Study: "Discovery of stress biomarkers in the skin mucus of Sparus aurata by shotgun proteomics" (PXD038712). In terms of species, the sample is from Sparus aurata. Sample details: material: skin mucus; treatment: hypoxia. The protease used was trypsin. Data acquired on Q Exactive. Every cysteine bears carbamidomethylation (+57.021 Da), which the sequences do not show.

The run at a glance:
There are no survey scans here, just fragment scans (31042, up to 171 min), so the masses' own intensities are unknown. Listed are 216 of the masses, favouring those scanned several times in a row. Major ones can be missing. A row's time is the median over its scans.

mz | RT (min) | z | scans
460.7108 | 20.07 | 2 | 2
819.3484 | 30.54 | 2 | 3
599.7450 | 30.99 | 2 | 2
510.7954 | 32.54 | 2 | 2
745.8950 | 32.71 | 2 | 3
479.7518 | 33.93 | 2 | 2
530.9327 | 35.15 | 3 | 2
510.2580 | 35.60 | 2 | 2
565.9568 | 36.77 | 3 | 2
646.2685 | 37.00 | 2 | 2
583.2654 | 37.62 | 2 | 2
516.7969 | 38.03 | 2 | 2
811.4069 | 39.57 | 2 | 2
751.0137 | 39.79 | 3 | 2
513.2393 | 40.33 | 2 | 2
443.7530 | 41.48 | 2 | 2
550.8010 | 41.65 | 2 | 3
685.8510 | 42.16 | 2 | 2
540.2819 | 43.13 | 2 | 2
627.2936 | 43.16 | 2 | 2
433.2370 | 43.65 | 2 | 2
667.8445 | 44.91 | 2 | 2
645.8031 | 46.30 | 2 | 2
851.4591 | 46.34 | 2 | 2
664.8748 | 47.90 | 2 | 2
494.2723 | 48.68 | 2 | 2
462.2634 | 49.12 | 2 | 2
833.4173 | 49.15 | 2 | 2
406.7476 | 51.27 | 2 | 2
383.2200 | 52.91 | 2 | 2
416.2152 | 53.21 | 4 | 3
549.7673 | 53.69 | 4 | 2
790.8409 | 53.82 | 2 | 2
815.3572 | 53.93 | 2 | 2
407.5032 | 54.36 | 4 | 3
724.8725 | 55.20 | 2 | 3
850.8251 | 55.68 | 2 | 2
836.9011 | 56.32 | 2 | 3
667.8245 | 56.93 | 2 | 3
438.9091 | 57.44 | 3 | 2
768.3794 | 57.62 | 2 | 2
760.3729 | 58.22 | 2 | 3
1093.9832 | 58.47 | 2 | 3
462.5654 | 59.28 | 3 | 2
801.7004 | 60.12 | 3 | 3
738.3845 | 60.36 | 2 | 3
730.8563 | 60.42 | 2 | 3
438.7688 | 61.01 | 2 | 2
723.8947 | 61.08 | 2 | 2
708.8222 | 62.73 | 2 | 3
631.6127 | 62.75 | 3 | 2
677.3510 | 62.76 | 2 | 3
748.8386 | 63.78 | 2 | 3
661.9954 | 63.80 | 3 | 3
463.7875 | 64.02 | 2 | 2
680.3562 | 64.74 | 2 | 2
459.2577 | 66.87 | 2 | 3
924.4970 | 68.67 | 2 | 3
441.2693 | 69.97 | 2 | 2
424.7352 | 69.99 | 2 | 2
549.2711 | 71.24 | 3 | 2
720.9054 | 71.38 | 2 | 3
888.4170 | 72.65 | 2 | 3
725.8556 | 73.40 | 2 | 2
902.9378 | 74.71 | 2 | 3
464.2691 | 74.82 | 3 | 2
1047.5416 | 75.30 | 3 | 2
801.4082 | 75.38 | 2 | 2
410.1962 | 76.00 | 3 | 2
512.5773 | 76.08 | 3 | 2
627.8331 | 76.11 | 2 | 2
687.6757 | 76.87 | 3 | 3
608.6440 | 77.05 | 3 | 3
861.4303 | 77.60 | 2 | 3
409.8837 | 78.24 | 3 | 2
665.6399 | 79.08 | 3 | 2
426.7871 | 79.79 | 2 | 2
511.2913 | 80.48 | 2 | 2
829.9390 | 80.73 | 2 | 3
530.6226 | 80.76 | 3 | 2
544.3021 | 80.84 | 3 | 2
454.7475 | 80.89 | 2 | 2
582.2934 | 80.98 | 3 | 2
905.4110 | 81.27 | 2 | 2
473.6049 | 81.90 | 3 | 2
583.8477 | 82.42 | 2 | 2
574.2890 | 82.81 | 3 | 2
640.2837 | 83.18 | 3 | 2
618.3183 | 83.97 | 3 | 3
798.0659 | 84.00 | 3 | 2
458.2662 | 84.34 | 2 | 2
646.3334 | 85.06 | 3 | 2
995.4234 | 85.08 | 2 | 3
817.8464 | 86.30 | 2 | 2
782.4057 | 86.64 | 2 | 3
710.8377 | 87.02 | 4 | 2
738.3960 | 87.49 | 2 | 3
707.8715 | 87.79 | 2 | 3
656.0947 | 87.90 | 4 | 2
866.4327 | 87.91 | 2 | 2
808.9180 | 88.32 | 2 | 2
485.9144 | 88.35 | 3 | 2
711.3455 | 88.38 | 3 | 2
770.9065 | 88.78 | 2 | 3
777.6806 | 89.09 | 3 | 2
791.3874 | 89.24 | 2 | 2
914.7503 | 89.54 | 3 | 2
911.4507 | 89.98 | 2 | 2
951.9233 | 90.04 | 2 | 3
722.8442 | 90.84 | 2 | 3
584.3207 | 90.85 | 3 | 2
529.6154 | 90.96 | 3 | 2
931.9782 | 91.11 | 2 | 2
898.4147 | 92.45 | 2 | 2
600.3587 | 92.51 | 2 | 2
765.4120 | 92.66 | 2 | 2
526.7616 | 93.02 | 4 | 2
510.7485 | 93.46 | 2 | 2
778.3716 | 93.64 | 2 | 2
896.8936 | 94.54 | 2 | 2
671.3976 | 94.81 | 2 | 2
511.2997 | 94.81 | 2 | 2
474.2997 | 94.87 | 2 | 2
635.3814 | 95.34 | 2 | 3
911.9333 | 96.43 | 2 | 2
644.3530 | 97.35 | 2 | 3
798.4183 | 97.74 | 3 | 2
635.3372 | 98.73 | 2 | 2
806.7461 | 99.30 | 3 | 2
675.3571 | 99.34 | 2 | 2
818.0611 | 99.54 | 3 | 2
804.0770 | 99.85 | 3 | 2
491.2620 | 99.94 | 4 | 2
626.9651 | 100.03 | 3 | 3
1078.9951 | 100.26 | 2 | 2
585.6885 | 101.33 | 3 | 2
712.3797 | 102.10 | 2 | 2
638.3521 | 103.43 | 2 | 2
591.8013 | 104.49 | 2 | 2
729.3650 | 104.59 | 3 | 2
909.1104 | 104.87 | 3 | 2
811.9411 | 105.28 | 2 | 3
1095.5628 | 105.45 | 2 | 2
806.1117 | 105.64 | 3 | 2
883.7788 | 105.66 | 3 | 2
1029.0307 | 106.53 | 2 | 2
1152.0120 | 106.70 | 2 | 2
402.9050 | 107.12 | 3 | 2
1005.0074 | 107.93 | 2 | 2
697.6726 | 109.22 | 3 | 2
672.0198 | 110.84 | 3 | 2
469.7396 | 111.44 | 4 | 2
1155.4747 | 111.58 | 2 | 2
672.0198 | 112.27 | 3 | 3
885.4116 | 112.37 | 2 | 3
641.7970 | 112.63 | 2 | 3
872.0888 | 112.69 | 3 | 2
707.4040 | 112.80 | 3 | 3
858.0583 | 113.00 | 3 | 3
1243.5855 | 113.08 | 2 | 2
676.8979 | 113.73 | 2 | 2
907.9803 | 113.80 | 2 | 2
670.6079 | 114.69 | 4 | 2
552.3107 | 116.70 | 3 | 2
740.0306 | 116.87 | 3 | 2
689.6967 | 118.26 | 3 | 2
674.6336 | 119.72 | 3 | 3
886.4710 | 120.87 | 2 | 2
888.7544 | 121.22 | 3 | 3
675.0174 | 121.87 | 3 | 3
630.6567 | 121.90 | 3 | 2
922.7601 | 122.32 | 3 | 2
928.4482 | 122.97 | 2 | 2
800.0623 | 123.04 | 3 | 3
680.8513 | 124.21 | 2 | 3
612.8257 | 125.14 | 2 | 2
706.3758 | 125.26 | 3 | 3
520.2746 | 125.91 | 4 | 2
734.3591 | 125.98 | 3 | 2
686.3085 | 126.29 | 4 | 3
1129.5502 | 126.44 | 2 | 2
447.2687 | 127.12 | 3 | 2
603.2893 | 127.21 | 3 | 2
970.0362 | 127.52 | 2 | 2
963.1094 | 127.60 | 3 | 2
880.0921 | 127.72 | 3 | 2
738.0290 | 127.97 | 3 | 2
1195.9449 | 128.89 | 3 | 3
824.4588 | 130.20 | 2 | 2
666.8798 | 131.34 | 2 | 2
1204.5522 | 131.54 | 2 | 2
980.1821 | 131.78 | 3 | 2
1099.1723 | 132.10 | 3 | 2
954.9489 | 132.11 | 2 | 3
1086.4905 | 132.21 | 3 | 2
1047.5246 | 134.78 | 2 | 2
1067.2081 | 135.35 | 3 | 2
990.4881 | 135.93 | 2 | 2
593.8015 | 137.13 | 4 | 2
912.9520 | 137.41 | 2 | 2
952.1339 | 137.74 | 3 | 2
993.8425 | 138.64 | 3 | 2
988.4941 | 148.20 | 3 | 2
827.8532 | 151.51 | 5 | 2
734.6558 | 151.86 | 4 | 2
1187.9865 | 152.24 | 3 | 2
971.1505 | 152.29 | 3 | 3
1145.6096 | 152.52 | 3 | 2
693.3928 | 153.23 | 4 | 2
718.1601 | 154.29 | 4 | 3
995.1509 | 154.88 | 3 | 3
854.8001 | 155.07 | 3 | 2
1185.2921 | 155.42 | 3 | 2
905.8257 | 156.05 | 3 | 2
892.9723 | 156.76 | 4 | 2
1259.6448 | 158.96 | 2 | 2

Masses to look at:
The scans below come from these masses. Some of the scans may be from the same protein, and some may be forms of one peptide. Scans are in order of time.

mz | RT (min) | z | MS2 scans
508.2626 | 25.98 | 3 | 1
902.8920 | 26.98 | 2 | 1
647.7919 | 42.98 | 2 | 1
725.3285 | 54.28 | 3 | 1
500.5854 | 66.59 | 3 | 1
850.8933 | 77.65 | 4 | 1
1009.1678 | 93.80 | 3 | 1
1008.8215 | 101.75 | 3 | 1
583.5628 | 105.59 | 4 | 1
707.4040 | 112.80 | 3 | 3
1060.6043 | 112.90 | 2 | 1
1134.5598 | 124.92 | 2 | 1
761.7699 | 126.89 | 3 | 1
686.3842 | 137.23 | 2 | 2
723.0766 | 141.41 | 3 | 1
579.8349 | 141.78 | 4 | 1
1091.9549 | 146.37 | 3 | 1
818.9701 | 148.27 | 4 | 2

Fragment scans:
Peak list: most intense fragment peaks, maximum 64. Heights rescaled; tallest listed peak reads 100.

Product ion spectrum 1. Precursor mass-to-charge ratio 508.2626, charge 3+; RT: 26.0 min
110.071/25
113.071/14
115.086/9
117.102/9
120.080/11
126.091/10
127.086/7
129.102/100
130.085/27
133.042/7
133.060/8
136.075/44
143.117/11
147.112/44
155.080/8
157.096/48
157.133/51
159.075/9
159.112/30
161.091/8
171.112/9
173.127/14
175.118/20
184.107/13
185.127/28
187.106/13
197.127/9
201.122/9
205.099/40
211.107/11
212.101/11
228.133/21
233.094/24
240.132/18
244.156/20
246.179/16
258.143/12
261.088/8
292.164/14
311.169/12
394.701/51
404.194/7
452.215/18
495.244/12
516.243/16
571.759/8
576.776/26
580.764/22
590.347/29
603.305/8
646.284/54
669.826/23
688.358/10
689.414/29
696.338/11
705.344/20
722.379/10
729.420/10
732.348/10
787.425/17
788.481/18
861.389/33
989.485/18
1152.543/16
Peptide call: IASVYKEENNEVK - 99%
Explained peaks: 129.102 (y1-H2O), 157.133 (a2), 147.112 (y1), 136.075 (imm Y), 861.389 (y7), 185.127 (b2), 130.085 (y1-NH3), 576.776 (y9(2+)), 669.826 (y11(2+)), 705.344 (y12(2+)), 989.485 (y8), 240.132 (internal-ASV-H2O), 1152.543 (y9), 246.179 (y2), 258.143 (internal-ASV), 495.244 (y8(2+)), 696.338 (y12-H2O(2+)), 732.348 (y6), 603.305 (y5)

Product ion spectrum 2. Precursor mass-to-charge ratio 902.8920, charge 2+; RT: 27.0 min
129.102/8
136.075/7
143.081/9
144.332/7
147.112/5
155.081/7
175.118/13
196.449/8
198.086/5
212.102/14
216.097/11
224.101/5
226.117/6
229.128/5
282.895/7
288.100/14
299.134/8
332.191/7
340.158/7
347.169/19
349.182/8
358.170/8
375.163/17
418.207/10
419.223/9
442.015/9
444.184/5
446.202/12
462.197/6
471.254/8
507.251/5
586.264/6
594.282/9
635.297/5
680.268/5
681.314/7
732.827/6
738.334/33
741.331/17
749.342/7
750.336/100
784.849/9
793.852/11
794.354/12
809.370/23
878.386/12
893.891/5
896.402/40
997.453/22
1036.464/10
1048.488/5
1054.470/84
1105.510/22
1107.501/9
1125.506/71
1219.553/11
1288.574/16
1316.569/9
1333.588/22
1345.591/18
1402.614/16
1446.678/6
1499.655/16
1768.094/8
Peptide call: MSSPGGYAGTSAGSSSASSR - 99%
Explained peaks: 750.336 (y17(2+)), 1054.470 (y12), 1125.506 (y13), 896.402 (y10), 738.334 (y8), 809.370 (y9), 997.453 (y11), 1345.591 (y15), 741.331 (y17-H2O(2+)), 375.163 (internal-PGGY), 1402.614 (y16), 1288.574 (y14), 1499.655 (y17), 288.100 (b3-H2O), 212.102 (internal-PGG), 175.118 (y1), 878.386 (y10-H2O), 794.354 (y18(2+) isotope), 446.202 (internal-PGGYA), 793.852 (y18(2+)), 216.097 (internal-SAG), 1036.464 (y12-H2O), 1107.501 (y13-H2O), 594.282 (y6), 784.849 (y18-H2O(2+)), 349.182 (y3), 299.134 (internal-SPGG), 681.314 (y7), 136.075 (imm Y), 155.081 (internal-PG), 198.086 (internal-SAG-H2O), 507.251 (y5), 680.268 (b7)

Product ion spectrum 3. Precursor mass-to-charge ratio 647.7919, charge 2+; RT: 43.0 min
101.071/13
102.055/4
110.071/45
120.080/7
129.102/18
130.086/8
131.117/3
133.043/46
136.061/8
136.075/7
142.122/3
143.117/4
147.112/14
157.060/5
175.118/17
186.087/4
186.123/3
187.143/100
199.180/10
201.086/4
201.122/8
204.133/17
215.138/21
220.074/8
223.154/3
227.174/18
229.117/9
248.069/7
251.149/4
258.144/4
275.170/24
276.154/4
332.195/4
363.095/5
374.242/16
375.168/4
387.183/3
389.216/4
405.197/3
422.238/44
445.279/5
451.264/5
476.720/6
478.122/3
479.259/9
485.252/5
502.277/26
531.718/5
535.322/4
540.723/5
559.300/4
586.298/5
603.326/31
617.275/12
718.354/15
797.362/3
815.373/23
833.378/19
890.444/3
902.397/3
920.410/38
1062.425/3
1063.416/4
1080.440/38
Peptide call: TLCSDDTPMVR - 99%
Explained peaks: 187.143 (a2), 133.043 (imm C(cam)), 1080.440 (y9), 920.410 (y8), 603.326 (y5), 502.277 (y4), 815.373 (y7-H2O), 215.138 (b2), 833.378 (y7), 175.118 (y1), 718.354 (y6), 220.074 (internal-CS-CO), 248.069 (internal-CS), 485.252 (y4-NH3), 363.095 (internal-CSD), 531.718 (y9-H2O(2+)), 540.723 (y9(2+)), 586.298 (y5-NH3), 1063.416 (y9-NH3), 375.168 (b3), 478.122 (internal-CSDD), 902.397 (y8-H2O), 1062.425 (y9-H2O)

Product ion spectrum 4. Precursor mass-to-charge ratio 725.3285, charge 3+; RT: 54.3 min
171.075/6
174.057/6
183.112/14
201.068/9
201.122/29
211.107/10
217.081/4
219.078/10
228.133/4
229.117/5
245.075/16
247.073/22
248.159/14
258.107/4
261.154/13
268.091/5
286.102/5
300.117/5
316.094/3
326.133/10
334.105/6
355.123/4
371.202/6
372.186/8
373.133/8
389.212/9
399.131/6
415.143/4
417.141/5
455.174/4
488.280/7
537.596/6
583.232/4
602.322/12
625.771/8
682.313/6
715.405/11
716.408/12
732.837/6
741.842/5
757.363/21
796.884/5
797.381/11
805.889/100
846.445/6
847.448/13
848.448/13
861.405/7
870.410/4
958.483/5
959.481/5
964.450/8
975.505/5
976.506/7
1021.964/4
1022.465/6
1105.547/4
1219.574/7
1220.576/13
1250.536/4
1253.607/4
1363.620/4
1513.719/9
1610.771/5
Peptide call: MDSTEPPYSENRYNEITK - 90%
Explained peaks: 805.889 (y13(2+)), 247.073 (b2), 757.363 (y12(2+)), 248.159 (y2), 797.381 (y13-NH3(2+)), 219.078 (a2), 1513.719 (y12), 964.450 (y16(2+)), 861.405 (y14-H2O(2+)), 1022.465 (y17(2+) isotope), 334.105 (b3), 417.141 (b4-H2O), 796.884 (y13-H2O(2+)), 1610.771 (y13), 1021.964 (y17(2+)), 1253.607 (y10), 870.410 (y14(2+)), 316.094 (b3-H2O)
Another precursor seems to contribute: EVDEQMLNVQNK (2+, m/z 723.85): 229.117 (b2), 261.154 (y2), 389.212 (y3), 488.280 (y4), 602.322 (y5), 715.405 (y6), 846.445 (y7)

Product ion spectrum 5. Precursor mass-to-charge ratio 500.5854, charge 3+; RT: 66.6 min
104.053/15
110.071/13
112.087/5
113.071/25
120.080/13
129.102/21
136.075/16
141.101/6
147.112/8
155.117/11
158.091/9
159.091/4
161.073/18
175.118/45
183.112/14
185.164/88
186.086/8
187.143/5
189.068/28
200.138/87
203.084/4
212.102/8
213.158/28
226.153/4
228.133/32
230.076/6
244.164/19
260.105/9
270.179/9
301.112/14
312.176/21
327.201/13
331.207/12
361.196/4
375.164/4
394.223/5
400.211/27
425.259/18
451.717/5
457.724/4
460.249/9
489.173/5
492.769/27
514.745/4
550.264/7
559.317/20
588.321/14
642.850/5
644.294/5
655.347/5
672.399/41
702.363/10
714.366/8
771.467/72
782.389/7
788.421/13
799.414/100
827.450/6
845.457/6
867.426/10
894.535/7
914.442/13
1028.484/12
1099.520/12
Peptide call: VLGMANDPNYLHR - 99%
Explained peaks: 799.414 (y6), 185.164 (a2), 175.118 (y1), 189.068 (internal-GM), 213.158 (b2), 400.211 (y6(2+)), 312.176 (y2), 425.259 (y3), 161.073 (internal-GM-CO), 136.075 (imm Y), 104.053 (imm M), 588.321 (y4), 301.112 (internal-AND), 110.071 (imm H), 914.442 (y7), 1028.484 (y8), 1099.520 (y9), 702.363 (y5), 270.179 (b3), 158.091 (y1-NH3), 260.105 (internal-GMA), 212.102 (internal-PN), 186.086 (internal-AN), 782.389 (y6-NH3), 550.264 (y9(2+)), 230.076 (internal-ND), 644.294 (y11(2+)), 112.087 (imm R-NH3), 375.164 (internal-PNY), 457.724 (y7(2+)), 514.745 (y8(2+)), 203.084 (internal-MA)

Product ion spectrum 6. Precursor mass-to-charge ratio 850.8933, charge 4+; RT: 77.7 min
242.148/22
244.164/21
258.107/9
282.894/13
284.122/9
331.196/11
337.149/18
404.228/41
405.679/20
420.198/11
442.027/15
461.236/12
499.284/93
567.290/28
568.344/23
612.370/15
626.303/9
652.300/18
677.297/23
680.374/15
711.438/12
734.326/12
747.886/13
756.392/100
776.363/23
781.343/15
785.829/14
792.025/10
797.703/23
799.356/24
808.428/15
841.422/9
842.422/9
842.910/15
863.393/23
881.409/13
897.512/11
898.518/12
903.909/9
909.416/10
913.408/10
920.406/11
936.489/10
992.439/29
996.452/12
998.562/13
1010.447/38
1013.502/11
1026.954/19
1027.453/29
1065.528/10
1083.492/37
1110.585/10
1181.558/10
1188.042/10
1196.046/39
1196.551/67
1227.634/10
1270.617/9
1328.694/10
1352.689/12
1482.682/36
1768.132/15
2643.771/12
Peptide call: NPHASTSVSEPQISSCHVGGTSDEQQLYWAK - 90%
Explained peaks: 1196.551 (y21(2+) isotope), 404.228 (y3), 1196.046 (y21(2+)), 1010.447 (b10), 1083.492 (y19(2+)), 1482.682 (y13), 992.439 (b10-H2O), 1027.453 (y18(2+) isotope), 567.290 (y4), 863.393 (b9-H2O), 797.703 (y21(3+)), 677.297 (b7-H2O), 776.363 (b8-H2O), 1026.954 (y18(2+)), 808.428 (y6), 680.374 (y5), 881.409 (b9), 420.198 (b4), 936.489 (y7), 1065.528 (y8)

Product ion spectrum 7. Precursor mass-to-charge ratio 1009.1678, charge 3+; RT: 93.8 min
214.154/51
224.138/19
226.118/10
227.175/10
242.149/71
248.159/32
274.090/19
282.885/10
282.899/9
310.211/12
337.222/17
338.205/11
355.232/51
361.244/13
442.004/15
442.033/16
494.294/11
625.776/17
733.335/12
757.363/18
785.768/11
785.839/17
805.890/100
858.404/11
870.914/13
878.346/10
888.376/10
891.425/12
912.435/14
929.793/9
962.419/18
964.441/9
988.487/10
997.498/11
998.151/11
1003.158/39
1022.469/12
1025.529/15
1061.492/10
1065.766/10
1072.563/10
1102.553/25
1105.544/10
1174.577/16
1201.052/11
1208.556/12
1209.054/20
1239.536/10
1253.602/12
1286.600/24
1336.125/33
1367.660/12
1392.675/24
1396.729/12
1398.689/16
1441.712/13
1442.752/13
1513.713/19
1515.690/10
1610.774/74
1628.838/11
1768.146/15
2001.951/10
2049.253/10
Compared with scan 4, this peptide measures about 851.52 Da heavier. The peaks in common include scan 4's y2, y10, y12, y12(2+), y13, y13(2+) and y16(2+).
Peptide call: QLIVGVNKMDSTEPPYSENRYNEITK - 90%
Explained peaks: 805.890 (y13(2+)), 1610.774 (y13), 242.149 (b2), 214.154 (a2), 355.232 (b3), 1003.158 (parent-H2O(3+)), 1336.125 (y23(2+)), 248.159 (y2), 1286.600 (y22(2+)), 1392.675 (y24(2+)), 1209.054 (y20(2+) isotope), 1513.713 (y12), 224.138 (b2-H2O), 757.363 (y12(2+)), 337.222 (b3-H2O), 1398.689 (b13-NH3), 912.435 (y15-NH3(2+)), 361.244 (y3), 1253.602 (y10), 1208.556 (y20(2+)), 494.294 (b5-NH3), 338.205 (b3-NH3), 227.175 (internal-LI), 964.441 (y16(2+))

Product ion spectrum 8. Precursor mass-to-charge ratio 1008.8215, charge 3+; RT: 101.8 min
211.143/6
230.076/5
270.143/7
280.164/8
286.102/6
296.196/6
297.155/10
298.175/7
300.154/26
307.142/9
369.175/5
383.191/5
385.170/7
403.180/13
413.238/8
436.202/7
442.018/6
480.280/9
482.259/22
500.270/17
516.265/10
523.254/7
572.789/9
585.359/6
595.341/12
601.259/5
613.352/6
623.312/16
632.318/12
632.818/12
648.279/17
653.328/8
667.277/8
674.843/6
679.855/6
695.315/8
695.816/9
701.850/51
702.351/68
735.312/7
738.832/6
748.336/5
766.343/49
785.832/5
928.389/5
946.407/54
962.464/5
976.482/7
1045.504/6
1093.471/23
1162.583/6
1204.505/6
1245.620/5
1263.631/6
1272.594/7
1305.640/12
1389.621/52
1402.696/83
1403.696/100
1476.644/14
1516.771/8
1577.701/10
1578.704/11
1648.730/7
Peptide call: GEHTQNVPLSVTLATSPAQFPNSPDSSDK - 99%
Explained peaks: 946.407 (y9), 1389.621 (y13), 766.343 (b7), 1093.471 (y10), 648.279 (y6), 623.312 (b12-H2O(2+)), 1476.644 (y14), 632.818 (b12(2+) isotope), 632.318 (b12(2+)), 1578.704 (y15 isotope), 297.155 (internal-PAQ), 1577.701 (y15), 572.789 (b11-H2O(2+)), 695.816 (y13(2+) isotope), 280.164 (internal-PLS-H2O), 695.315 (y13(2+)), 667.277 (b6), 976.482 (b9), 735.312 (y7), 298.175 (internal-PLS), 1648.730 (y16), 436.202 (y4), 523.254 (b10-H2O(2+)), 679.855 (b13-H2O(2+)), 1204.505 (y11-NH3), 738.832 (y14(2+)), 1263.631 (b12), 1045.504 (b10-H2O), 1162.583 (b11), 1245.620 (b12-H2O), 928.389 (y9-H2O), 748.336 (b7-H2O)

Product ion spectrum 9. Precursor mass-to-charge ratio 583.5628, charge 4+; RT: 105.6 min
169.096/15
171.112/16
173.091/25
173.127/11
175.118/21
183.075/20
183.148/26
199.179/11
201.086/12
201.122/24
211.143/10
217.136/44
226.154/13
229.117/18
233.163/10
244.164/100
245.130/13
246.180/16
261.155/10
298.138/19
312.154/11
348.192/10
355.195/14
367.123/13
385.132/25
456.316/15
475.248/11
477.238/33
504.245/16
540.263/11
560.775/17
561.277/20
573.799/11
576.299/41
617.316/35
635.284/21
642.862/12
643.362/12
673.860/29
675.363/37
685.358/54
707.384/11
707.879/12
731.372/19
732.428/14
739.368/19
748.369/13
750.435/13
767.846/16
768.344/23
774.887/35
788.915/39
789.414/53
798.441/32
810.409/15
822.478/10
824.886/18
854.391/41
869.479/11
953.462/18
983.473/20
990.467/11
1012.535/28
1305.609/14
Peptide call: KISQEHSPVDLEVHFEPLVK - 90%
Explained peaks: 561.277 (b10(2+)), 246.180 (y2), 456.316 (y4), 810.409 (b7), 732.428 (y6), 869.479 (y7)
Another precursor seems to contribute: RATLNELVDYVSTNR (3+, m/z 584.31): 175.118 (y1), 477.238 (y4), 685.358 (b6), 739.368 (y6), 798.441 (b7), 854.391 (y7), 953.462 (y8), 1012.535 (b9)

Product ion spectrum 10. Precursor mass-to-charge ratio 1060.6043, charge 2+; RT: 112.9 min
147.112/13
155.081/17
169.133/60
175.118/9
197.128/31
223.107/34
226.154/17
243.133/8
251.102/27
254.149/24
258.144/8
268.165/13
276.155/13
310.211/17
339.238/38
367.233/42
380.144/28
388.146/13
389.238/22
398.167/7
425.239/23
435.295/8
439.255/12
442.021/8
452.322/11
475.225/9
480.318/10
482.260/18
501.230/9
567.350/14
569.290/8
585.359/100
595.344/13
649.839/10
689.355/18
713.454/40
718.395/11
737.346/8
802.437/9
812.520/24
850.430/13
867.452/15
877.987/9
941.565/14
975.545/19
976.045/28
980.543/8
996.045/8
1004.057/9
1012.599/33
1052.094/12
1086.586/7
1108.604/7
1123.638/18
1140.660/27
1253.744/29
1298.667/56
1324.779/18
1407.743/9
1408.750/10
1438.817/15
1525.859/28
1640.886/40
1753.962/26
Peptide call: IGPVLDSNALQAEVKPVLEK - 99%
Explained peaks: 585.359 (y5), 169.133 (internal-PV-CO), 367.233 (b4), 1640.886 (y15), 713.454 (y6), 339.238 (a4), 1012.599 (y9), 197.128 (internal-PV), 1253.744 (y11), 976.045 (y18(2+) isotope), 1525.859 (y14), 1140.660 (y10), 1753.962 (y16), 254.149 (internal-GPV), 812.520 (y7), 425.239 (internal-PVLD), 389.238 (y3), 975.545 (y18(2+)), 1123.638 (y10-NH3), 1324.779 (y12), 226.154 (internal-KP), 155.081 (internal-GP), 310.211 (internal-PVL), 1438.817 (y13), 867.452 (b9), 941.565 (y8), 567.350 (y5-H2O), 276.155 (y2), 850.430 (b9-NH3), 147.112 (y1), 595.344 (b6), 268.165 (b3), 388.146 (internal-DSNA), 1052.094 (parent-NH3(2+)), 439.255 (internal-PVLE), 452.322 (a5), 1408.750 (b14 isotope), 480.318 (b5), 1004.057 (y19(2+)), 1407.743 (b14), 258.144 (y2-H2O), 243.133 (internal-LE), 980.543 (b10), 1108.604 (b11)

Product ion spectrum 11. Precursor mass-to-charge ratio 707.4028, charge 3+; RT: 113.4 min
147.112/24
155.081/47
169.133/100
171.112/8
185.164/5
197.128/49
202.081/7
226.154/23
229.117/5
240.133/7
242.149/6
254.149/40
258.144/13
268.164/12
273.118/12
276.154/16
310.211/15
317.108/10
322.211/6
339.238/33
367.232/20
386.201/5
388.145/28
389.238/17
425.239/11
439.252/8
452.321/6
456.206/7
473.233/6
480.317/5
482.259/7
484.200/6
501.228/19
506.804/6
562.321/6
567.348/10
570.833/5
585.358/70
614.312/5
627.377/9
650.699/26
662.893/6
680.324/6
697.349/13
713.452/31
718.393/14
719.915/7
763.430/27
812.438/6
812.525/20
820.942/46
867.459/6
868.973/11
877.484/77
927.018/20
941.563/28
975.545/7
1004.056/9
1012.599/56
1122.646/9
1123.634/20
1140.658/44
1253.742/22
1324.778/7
Same neutral mass as scan 10, at another charge and at about the same time. Recurring here: that scan's y7, y8, y9, y10, y11, y12, y18(2+) and y19(2+).
Peptide call: IGPVLDSNALQAEVKPVLEK - 99%
Explained peaks: 169.133 (internal-PV-CO), 877.484 (y16(2+)), 585.358 (y5), 1012.599 (y9), 197.128 (internal-PV), 155.081 (internal-GP), 820.942 (y15(2+)), 1140.658 (y10), 254.149 (internal-GPV), 339.238 (a4), 713.452 (y6), 388.145 (internal-DSNA), 941.563 (y8), 763.430 (y14(2+)), 650.699 (y18(3+)), 147.112 (y1), 226.154 (internal-KP), 1253.742 (y11), 812.525 (y7), 367.232 (b4), 1123.634 (y10-NH3), 927.018 (y17(2+)), 389.238 (y3), 276.154 (y2), 310.211 (internal-PVL), 258.144 (y2-H2O), 273.118 (internal-SNA), 268.164 (b3), 425.239 (internal-PVLD), 868.973 (y16-NH3(2+)), 567.348 (y5-H2O), 317.108 (internal-DSN), 627.377 (y11(2+)), 1004.056 (y19(2+)), 1122.646 (y10-H2O), 439.252 (internal-PVLE), 171.112 (b2), 719.915 (y13(2+)), 1324.778 (y12), 202.081 (internal-SN), 975.545 (y18(2+)), 506.804 (y9(2+)), 662.893 (y12(2+)), 452.321 (a5), 562.321 (y10-NH3(2+)), 867.459 (b9), 242.149 (internal-LQ), 570.833 (y10(2+)), 480.317 (b5), 386.201 (internal-SNAL), 229.117 (internal-LD)

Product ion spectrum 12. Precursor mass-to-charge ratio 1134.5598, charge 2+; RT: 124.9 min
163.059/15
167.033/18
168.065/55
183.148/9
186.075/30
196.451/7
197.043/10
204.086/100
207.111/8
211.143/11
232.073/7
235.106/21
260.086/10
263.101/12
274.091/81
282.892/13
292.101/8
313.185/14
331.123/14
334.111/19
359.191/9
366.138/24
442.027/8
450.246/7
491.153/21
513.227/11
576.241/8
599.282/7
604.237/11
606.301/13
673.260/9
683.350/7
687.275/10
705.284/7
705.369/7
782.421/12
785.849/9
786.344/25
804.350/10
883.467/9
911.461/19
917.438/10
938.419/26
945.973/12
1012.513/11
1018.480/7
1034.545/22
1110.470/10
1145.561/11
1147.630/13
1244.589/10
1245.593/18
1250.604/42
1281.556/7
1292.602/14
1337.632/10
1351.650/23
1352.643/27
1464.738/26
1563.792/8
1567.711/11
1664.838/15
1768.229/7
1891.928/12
Peptide call: SGDACITVLTPSKPLCVESFS - 90%
Explained peaks: 1250.604 (y11), 1352.643 (y12 isotope), 1464.738 (y13), 938.419 (y8), 786.344 (b8-H2O), 1351.650 (y12), 235.106 (y2-H2O), 491.153 (b5), 1664.838 (y15), 313.185 (internal-PSK), 331.123 (b4), 604.237 (b6), 260.086 (b3), 687.275 (b7-H2O), 917.438 (b9), 804.350 (b8), 576.241 (a6), 1563.792 (y14), 599.282 (internal-PLCVE), 1018.480 (b10), 705.284 (b7), 683.350 (internal-PSKPLC)

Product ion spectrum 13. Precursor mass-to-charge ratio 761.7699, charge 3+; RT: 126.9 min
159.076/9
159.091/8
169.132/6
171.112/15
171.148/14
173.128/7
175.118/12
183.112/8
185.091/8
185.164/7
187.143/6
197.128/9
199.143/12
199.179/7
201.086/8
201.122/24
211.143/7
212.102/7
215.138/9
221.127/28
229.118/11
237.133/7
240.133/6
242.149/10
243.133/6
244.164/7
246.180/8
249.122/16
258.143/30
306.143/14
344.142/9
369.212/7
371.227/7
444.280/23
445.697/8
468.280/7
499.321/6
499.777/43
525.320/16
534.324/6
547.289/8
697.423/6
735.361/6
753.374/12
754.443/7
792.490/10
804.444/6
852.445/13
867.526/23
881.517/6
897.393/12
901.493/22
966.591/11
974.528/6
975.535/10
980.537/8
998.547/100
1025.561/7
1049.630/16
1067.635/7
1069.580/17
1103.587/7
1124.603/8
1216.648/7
Peptide call: TGVLKPGTLVTFAPPNLTTEVK - 99%
Explained peaks: 998.547 (y9), 499.777 (y9(2+)), 258.143 (b3), 221.127 (internal-TF-CO), 201.122 (internal-VT), 867.526 (b9), 901.493 (y8), 1069.580 (y10), 1049.630 (b11-H2O), 525.320 (b11-H2O(2+)), 249.122 (internal-TF), 966.591 (b10), 229.118 (internal-EV), 215.138 (internal-TL), 159.076 (b2), 197.128 (internal-TL-H2O), 246.180 (y2), 183.112 (internal-VT-H2O), 980.537 (y9-H2O), 212.102 (internal-PN), 371.227 (b4), 1067.635 (b11), 173.128 (internal-VT-CO), 468.280 (internal-PGTLV), 369.212 (b8-NH3(2+)), 754.443 (b8), 1216.648 (y11), 804.444 (y7), 240.133 (b3-H2O), 187.143 (internal-TL-CO), 534.324 (b11(2+)), 499.321 (b5)

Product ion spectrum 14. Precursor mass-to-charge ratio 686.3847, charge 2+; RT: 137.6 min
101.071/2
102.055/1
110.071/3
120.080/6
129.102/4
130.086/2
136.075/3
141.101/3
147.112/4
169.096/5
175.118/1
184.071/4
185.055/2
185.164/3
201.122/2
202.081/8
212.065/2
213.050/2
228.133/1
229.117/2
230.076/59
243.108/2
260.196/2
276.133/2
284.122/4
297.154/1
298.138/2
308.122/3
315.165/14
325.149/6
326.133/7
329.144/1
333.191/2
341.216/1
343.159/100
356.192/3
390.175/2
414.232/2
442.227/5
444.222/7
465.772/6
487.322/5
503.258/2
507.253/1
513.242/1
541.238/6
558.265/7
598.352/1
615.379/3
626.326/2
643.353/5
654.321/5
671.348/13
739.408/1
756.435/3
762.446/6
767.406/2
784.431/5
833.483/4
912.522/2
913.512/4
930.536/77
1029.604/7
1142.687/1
Peptide call: NDLVPAFQNLLK - 99%
Explained peaks: 343.159 (b3), 930.536 (y8), 230.076 (b2), 315.165 (a3), 671.348 (internal-PAFQNL), 202.081 (a2), 444.222 (internal-PAFQ), 558.265 (internal-PAFQN), 326.133 (b3-NH3), 1029.604 (y9), 465.772 (y8(2+)), 762.446 (y6), 120.080 (imm F), 325.149 (b3-H2O), 487.322 (y4), 442.227 (b4), 169.096 (internal-PA), 129.102 (y1-H2O), 147.112 (y1), 913.512 (y8-NH3), 833.483 (y7), 615.379 (y5), 141.101 (internal-PA-CO), 356.192 (internal-QNL), 130.086 (y1-NH3), 229.117 (internal-DL), 390.175 (internal-FQN), 414.232 (a4), 260.196 (y2), 503.258 (internal-FQNL), 213.050 (b2-NH3), 101.071 (imm Q), 201.122 (internal-DL-CO), 276.133 (internal-FQ), 212.065 (b2-H2O), 243.108 (internal-QN), 228.133 (internal-NL), 598.352 (y5-NH3), 1142.687 (y10), 341.216 (internal-NLL)

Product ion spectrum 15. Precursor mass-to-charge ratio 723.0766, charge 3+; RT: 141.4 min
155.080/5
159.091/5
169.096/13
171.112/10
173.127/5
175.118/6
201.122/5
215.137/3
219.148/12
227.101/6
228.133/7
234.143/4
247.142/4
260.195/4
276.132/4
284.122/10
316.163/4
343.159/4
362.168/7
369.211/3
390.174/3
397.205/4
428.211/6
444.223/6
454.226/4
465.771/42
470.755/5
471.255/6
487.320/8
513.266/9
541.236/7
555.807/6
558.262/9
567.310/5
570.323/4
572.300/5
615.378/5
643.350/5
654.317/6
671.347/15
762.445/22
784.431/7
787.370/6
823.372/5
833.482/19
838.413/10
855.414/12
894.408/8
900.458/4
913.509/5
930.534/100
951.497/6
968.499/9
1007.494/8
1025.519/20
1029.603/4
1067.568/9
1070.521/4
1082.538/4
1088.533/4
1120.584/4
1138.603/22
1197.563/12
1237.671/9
Relative to scan 14, this peptide measures about 795.45 Da heavier. Shared peaks include scan 14's y2, y4, y5, y6, y7, y8, y8(2+) and y9. Moved by the same mass: scan 14's b2 to 1025.519 (b10 here), b3 to 1138.603 (b11 here), b4 to 1237.671 (b12 here).
Peptide call: AVGPEITKNDLVPAFQNLLK - 99%
Explained peaks: 930.534 (y8), 465.771 (y8(2+)), 1138.603 (b11), 762.445 (y6), 1025.519 (b10), 833.482 (y7), 671.347 (internal-PAFQNL), 169.096 (internal-PA), 171.112 (b2), 284.122 (internal-GPE), 1237.671 (b12), 513.266 (b10(2+)), 558.262 (internal-PAFQN), 487.320 (y4), 228.133 (b3), 444.223 (internal-PAFQ), 227.101 (internal-PE), 471.255 (internal-KNDL), 155.080 (internal-GP), 615.378 (y5), 567.310 (b6), 913.509 (y8-NH3), 397.205 (internal-GPEI), 343.159 (internal-NDL), 1029.603 (y9), 276.132 (internal-FQ), 316.163 (internal-PAF), 1120.584 (b11-H2O), 260.195 (y2), 454.226 (b5), 390.174 (internal-FQN), 215.137 (internal-IT)

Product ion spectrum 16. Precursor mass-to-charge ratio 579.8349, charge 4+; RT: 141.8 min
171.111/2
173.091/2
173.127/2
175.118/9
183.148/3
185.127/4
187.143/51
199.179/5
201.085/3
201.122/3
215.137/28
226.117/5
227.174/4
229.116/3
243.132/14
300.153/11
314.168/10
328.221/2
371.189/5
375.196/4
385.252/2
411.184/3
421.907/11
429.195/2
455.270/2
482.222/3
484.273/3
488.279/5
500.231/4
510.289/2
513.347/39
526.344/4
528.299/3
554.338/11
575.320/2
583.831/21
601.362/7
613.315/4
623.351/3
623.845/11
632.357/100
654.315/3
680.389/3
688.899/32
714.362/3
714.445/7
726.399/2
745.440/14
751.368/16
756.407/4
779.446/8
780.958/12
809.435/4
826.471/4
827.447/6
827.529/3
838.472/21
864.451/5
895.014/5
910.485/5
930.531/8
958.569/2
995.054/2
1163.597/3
Peptide call: TLLEALDAILPPSRPTDKPLR - 99%
Explained peaks: 632.357 (y11(2+)), 187.143 (a2), 513.347 (y4), 688.899 (y12(2+)), 215.137 (b2), 583.831 (y10(2+)), 838.472 (y15(2+)), 745.440 (y13(2+)), 243.132 (internal-LE), 780.958 (y14(2+)), 623.845 (y11-NH3(2+)), 421.907 (y11(3+)), 300.153 (internal-ALD), 314.168 (internal-LEA), 175.118 (y1), 930.531 (y17(2+)), 827.447 (b8), 895.014 (y16(2+)), 371.189 (internal-ALDA), 199.179 (internal-LL-CO), 826.471 (y7), 809.435 (b8-H2O), 185.127 (internal-AL), 756.407 (b7), 227.174 (internal-LL), 229.116 (internal-LD), 623.351 (y11-H2O(2+)), 201.085 (internal-EA), 201.122 (internal-LD-CO), 654.315 (internal-PSRPTD), 528.299 (b5), 680.389 (y12-NH3(2+)), 575.320 (y10-NH3(2+)), 328.221 (b3), 995.054 (y18(2+)), 385.252 (y3), 429.195 (internal-EALD), 510.289 (b5-H2O), 173.091 (internal-EA-CO)

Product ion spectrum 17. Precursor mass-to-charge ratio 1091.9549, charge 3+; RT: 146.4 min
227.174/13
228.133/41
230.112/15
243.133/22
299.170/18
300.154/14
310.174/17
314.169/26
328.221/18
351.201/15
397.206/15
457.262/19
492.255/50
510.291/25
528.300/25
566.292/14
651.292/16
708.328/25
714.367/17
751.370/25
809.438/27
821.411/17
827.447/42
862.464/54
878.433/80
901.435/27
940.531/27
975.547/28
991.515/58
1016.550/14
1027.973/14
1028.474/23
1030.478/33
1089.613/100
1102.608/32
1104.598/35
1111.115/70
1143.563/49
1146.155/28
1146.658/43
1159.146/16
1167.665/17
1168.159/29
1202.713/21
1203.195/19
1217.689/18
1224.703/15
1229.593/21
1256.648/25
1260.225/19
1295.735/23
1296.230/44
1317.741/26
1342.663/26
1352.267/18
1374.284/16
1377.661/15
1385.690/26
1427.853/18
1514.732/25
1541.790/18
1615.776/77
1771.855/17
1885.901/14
Peptide call: TLLEALDAILPPSRPTDKPLR[+0.9840]LPLQDVYK - 30% / another sequence or form - 70%
Explained peaks: 1111.115 (y19(2+)), 862.464 (y7), 827.447 (b8), 1102.608 (y19-NH3(2+)), 1168.159 (y20(2+) isotope), 975.547 (y8), 940.531 (b9), 809.438 (b8-H2O), 314.169 (internal-LEA), 510.291 (b5-H2O), 528.300 (b5), 457.262 (b4), 328.221 (b3), 310.174 (y2), 1167.665 (y20(2+)), 1159.146 (y20-NH3(2+)), 300.154 (internal-ALD)

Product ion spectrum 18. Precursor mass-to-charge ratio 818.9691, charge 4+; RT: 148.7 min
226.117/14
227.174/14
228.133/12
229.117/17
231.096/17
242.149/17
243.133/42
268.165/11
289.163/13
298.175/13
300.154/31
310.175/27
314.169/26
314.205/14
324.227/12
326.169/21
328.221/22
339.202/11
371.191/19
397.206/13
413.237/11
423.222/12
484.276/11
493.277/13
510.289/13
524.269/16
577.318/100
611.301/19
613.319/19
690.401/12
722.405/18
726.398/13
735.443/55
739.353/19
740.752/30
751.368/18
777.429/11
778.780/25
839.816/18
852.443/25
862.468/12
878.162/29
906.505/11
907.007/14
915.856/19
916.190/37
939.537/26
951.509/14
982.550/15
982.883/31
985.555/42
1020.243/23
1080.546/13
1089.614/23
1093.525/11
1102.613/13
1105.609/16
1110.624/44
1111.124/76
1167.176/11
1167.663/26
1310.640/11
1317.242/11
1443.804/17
Relative to scan 16, this peptide measures about 956.54 Da heavier. The peaks in common include scan 16's b3. Moved by the same mass, divided by the ion's charge: that scan's y11(2+) to 1110.624 (y19(2+) here), y11(3+) to 740.752 (y19(3+) here), y12(2+) to 1167.176 (y20(2+) here).
Peptide call: TLLEALDAILPPSRPTDKPLRLPLQDVYK - 90%
Explained peaks: 1111.124 (y19(2+) isotope), 735.443 (y12(2+)), 1110.624 (y19(2+)), 916.190 (y24(3+) isotope), 300.154 (internal-ALD), 982.883 (y26(3+) isotope), 740.752 (y19(3+)), 878.162 (y23(3+)), 310.175 (y2), 314.169 (internal-LEA), 939.537 (y25(3+)), 1020.243 (y27(3+)), 328.221 (b3), 371.191 (internal-ALDA), 915.856 (y24(3+)), 839.816 (y22(3+)), 524.269 (y4), 982.550 (y26(3+)), 510.289 (b5-H2O), 862.468 (y7), 324.227 (internal-ILP), 423.222 (y7-NH3(2+)), 1167.176 (y20(2+)), 413.237 (internal-LDAI), 339.202 (internal-PLQ)

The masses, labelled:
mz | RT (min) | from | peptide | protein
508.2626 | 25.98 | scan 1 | IASVYKEENNEVK | RANGAP1
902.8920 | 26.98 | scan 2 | MSSPGGYAGTSAGSSSASSR | BIRC6
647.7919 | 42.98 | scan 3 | TLCSDDTPMVR | PPP2R1B
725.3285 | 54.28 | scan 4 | MDSTEPPYSENRYNEITK | Elongation factor 1-alpha (A0A671YTW0)
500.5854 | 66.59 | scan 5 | VLGMANDPNYLHR | PPP2R1B
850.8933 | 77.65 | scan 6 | NPHASTSVSEPQISSCHVGGTSDEQQLYWAK | BIRC6
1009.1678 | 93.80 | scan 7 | QLIVGVNKMDSTEPPYSENRYNEITK | Elongation factor 1-alpha (A0A671YTW0)
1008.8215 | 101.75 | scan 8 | GEHTQNVPLSVTLATSPAQFPNSPDSSDK | BIRC6
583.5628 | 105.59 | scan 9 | KISQEHSPVDLEVHFEPLVK | PPP2R1B
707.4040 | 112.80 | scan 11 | IGPVLDSNALQAEVKPVLEK | PPP2R1B
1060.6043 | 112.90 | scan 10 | IGPVLDSNALQAEVKPVLEK | PPP2R1B
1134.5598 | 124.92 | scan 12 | SGDACITVLTPSKPLCVESFS | Elongation factor 1-alpha (A0A671YTW0)
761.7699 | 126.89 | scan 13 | TGVLKPGTLVTFAPPNLTTEVK | Elongation factor 1-alpha (A0A671YTW0)
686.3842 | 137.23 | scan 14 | NDLVPAFQNLLK | PPP2R1B
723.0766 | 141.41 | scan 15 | AVGPEITKNDLVPAFQNLLK | PPP2R1B
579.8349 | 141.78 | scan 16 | TLLEALDAILPPSRPTDKPLR | Elongation factor 1-alpha (A0A671YTW0)
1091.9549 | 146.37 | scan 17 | TLLEALDAILPPSRPTDKPLR[+0.9840]LPLQDVYK (only a guess) | Elongation factor 1-alpha (A0A671YTW0), if the peptide is right
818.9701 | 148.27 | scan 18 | TLLEALDAILPPSRPTDKPLRLPLQDVYK | Elongation factor 1-alpha (A0A671YTW0)

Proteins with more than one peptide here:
- Scans 2, 6 and 8: 3 peptides of Dual E2 ubiquitin-conjugating enzyme/E3 ubiquitin-protein ligase BIRC6 (BIRC6, A0A671VE82). These scans cover residues 322-350, 3532-3551 and 4366-4396 of its 4967 residues.
- Scans 3, 5, 9, 10, 11, 14 and 15: 6 peptides of Protein phosphatase 2, regulatory subunit A, beta b (PPP2R1B, A0A671WJ40). These scans cover residues 114-133, 172-182, 273-292, 486-498 and 547-566 of its 589 residues.
- Scans 4, 7, 12, 13, 16 and 18: 6 peptides of Elongation factor 1-alpha (LOC115578801, A0A671YTW0). These scans cover residues 147-172, 227-255, 269-290 and 396-416 of its 462 residues. Scan 17 may belong here too.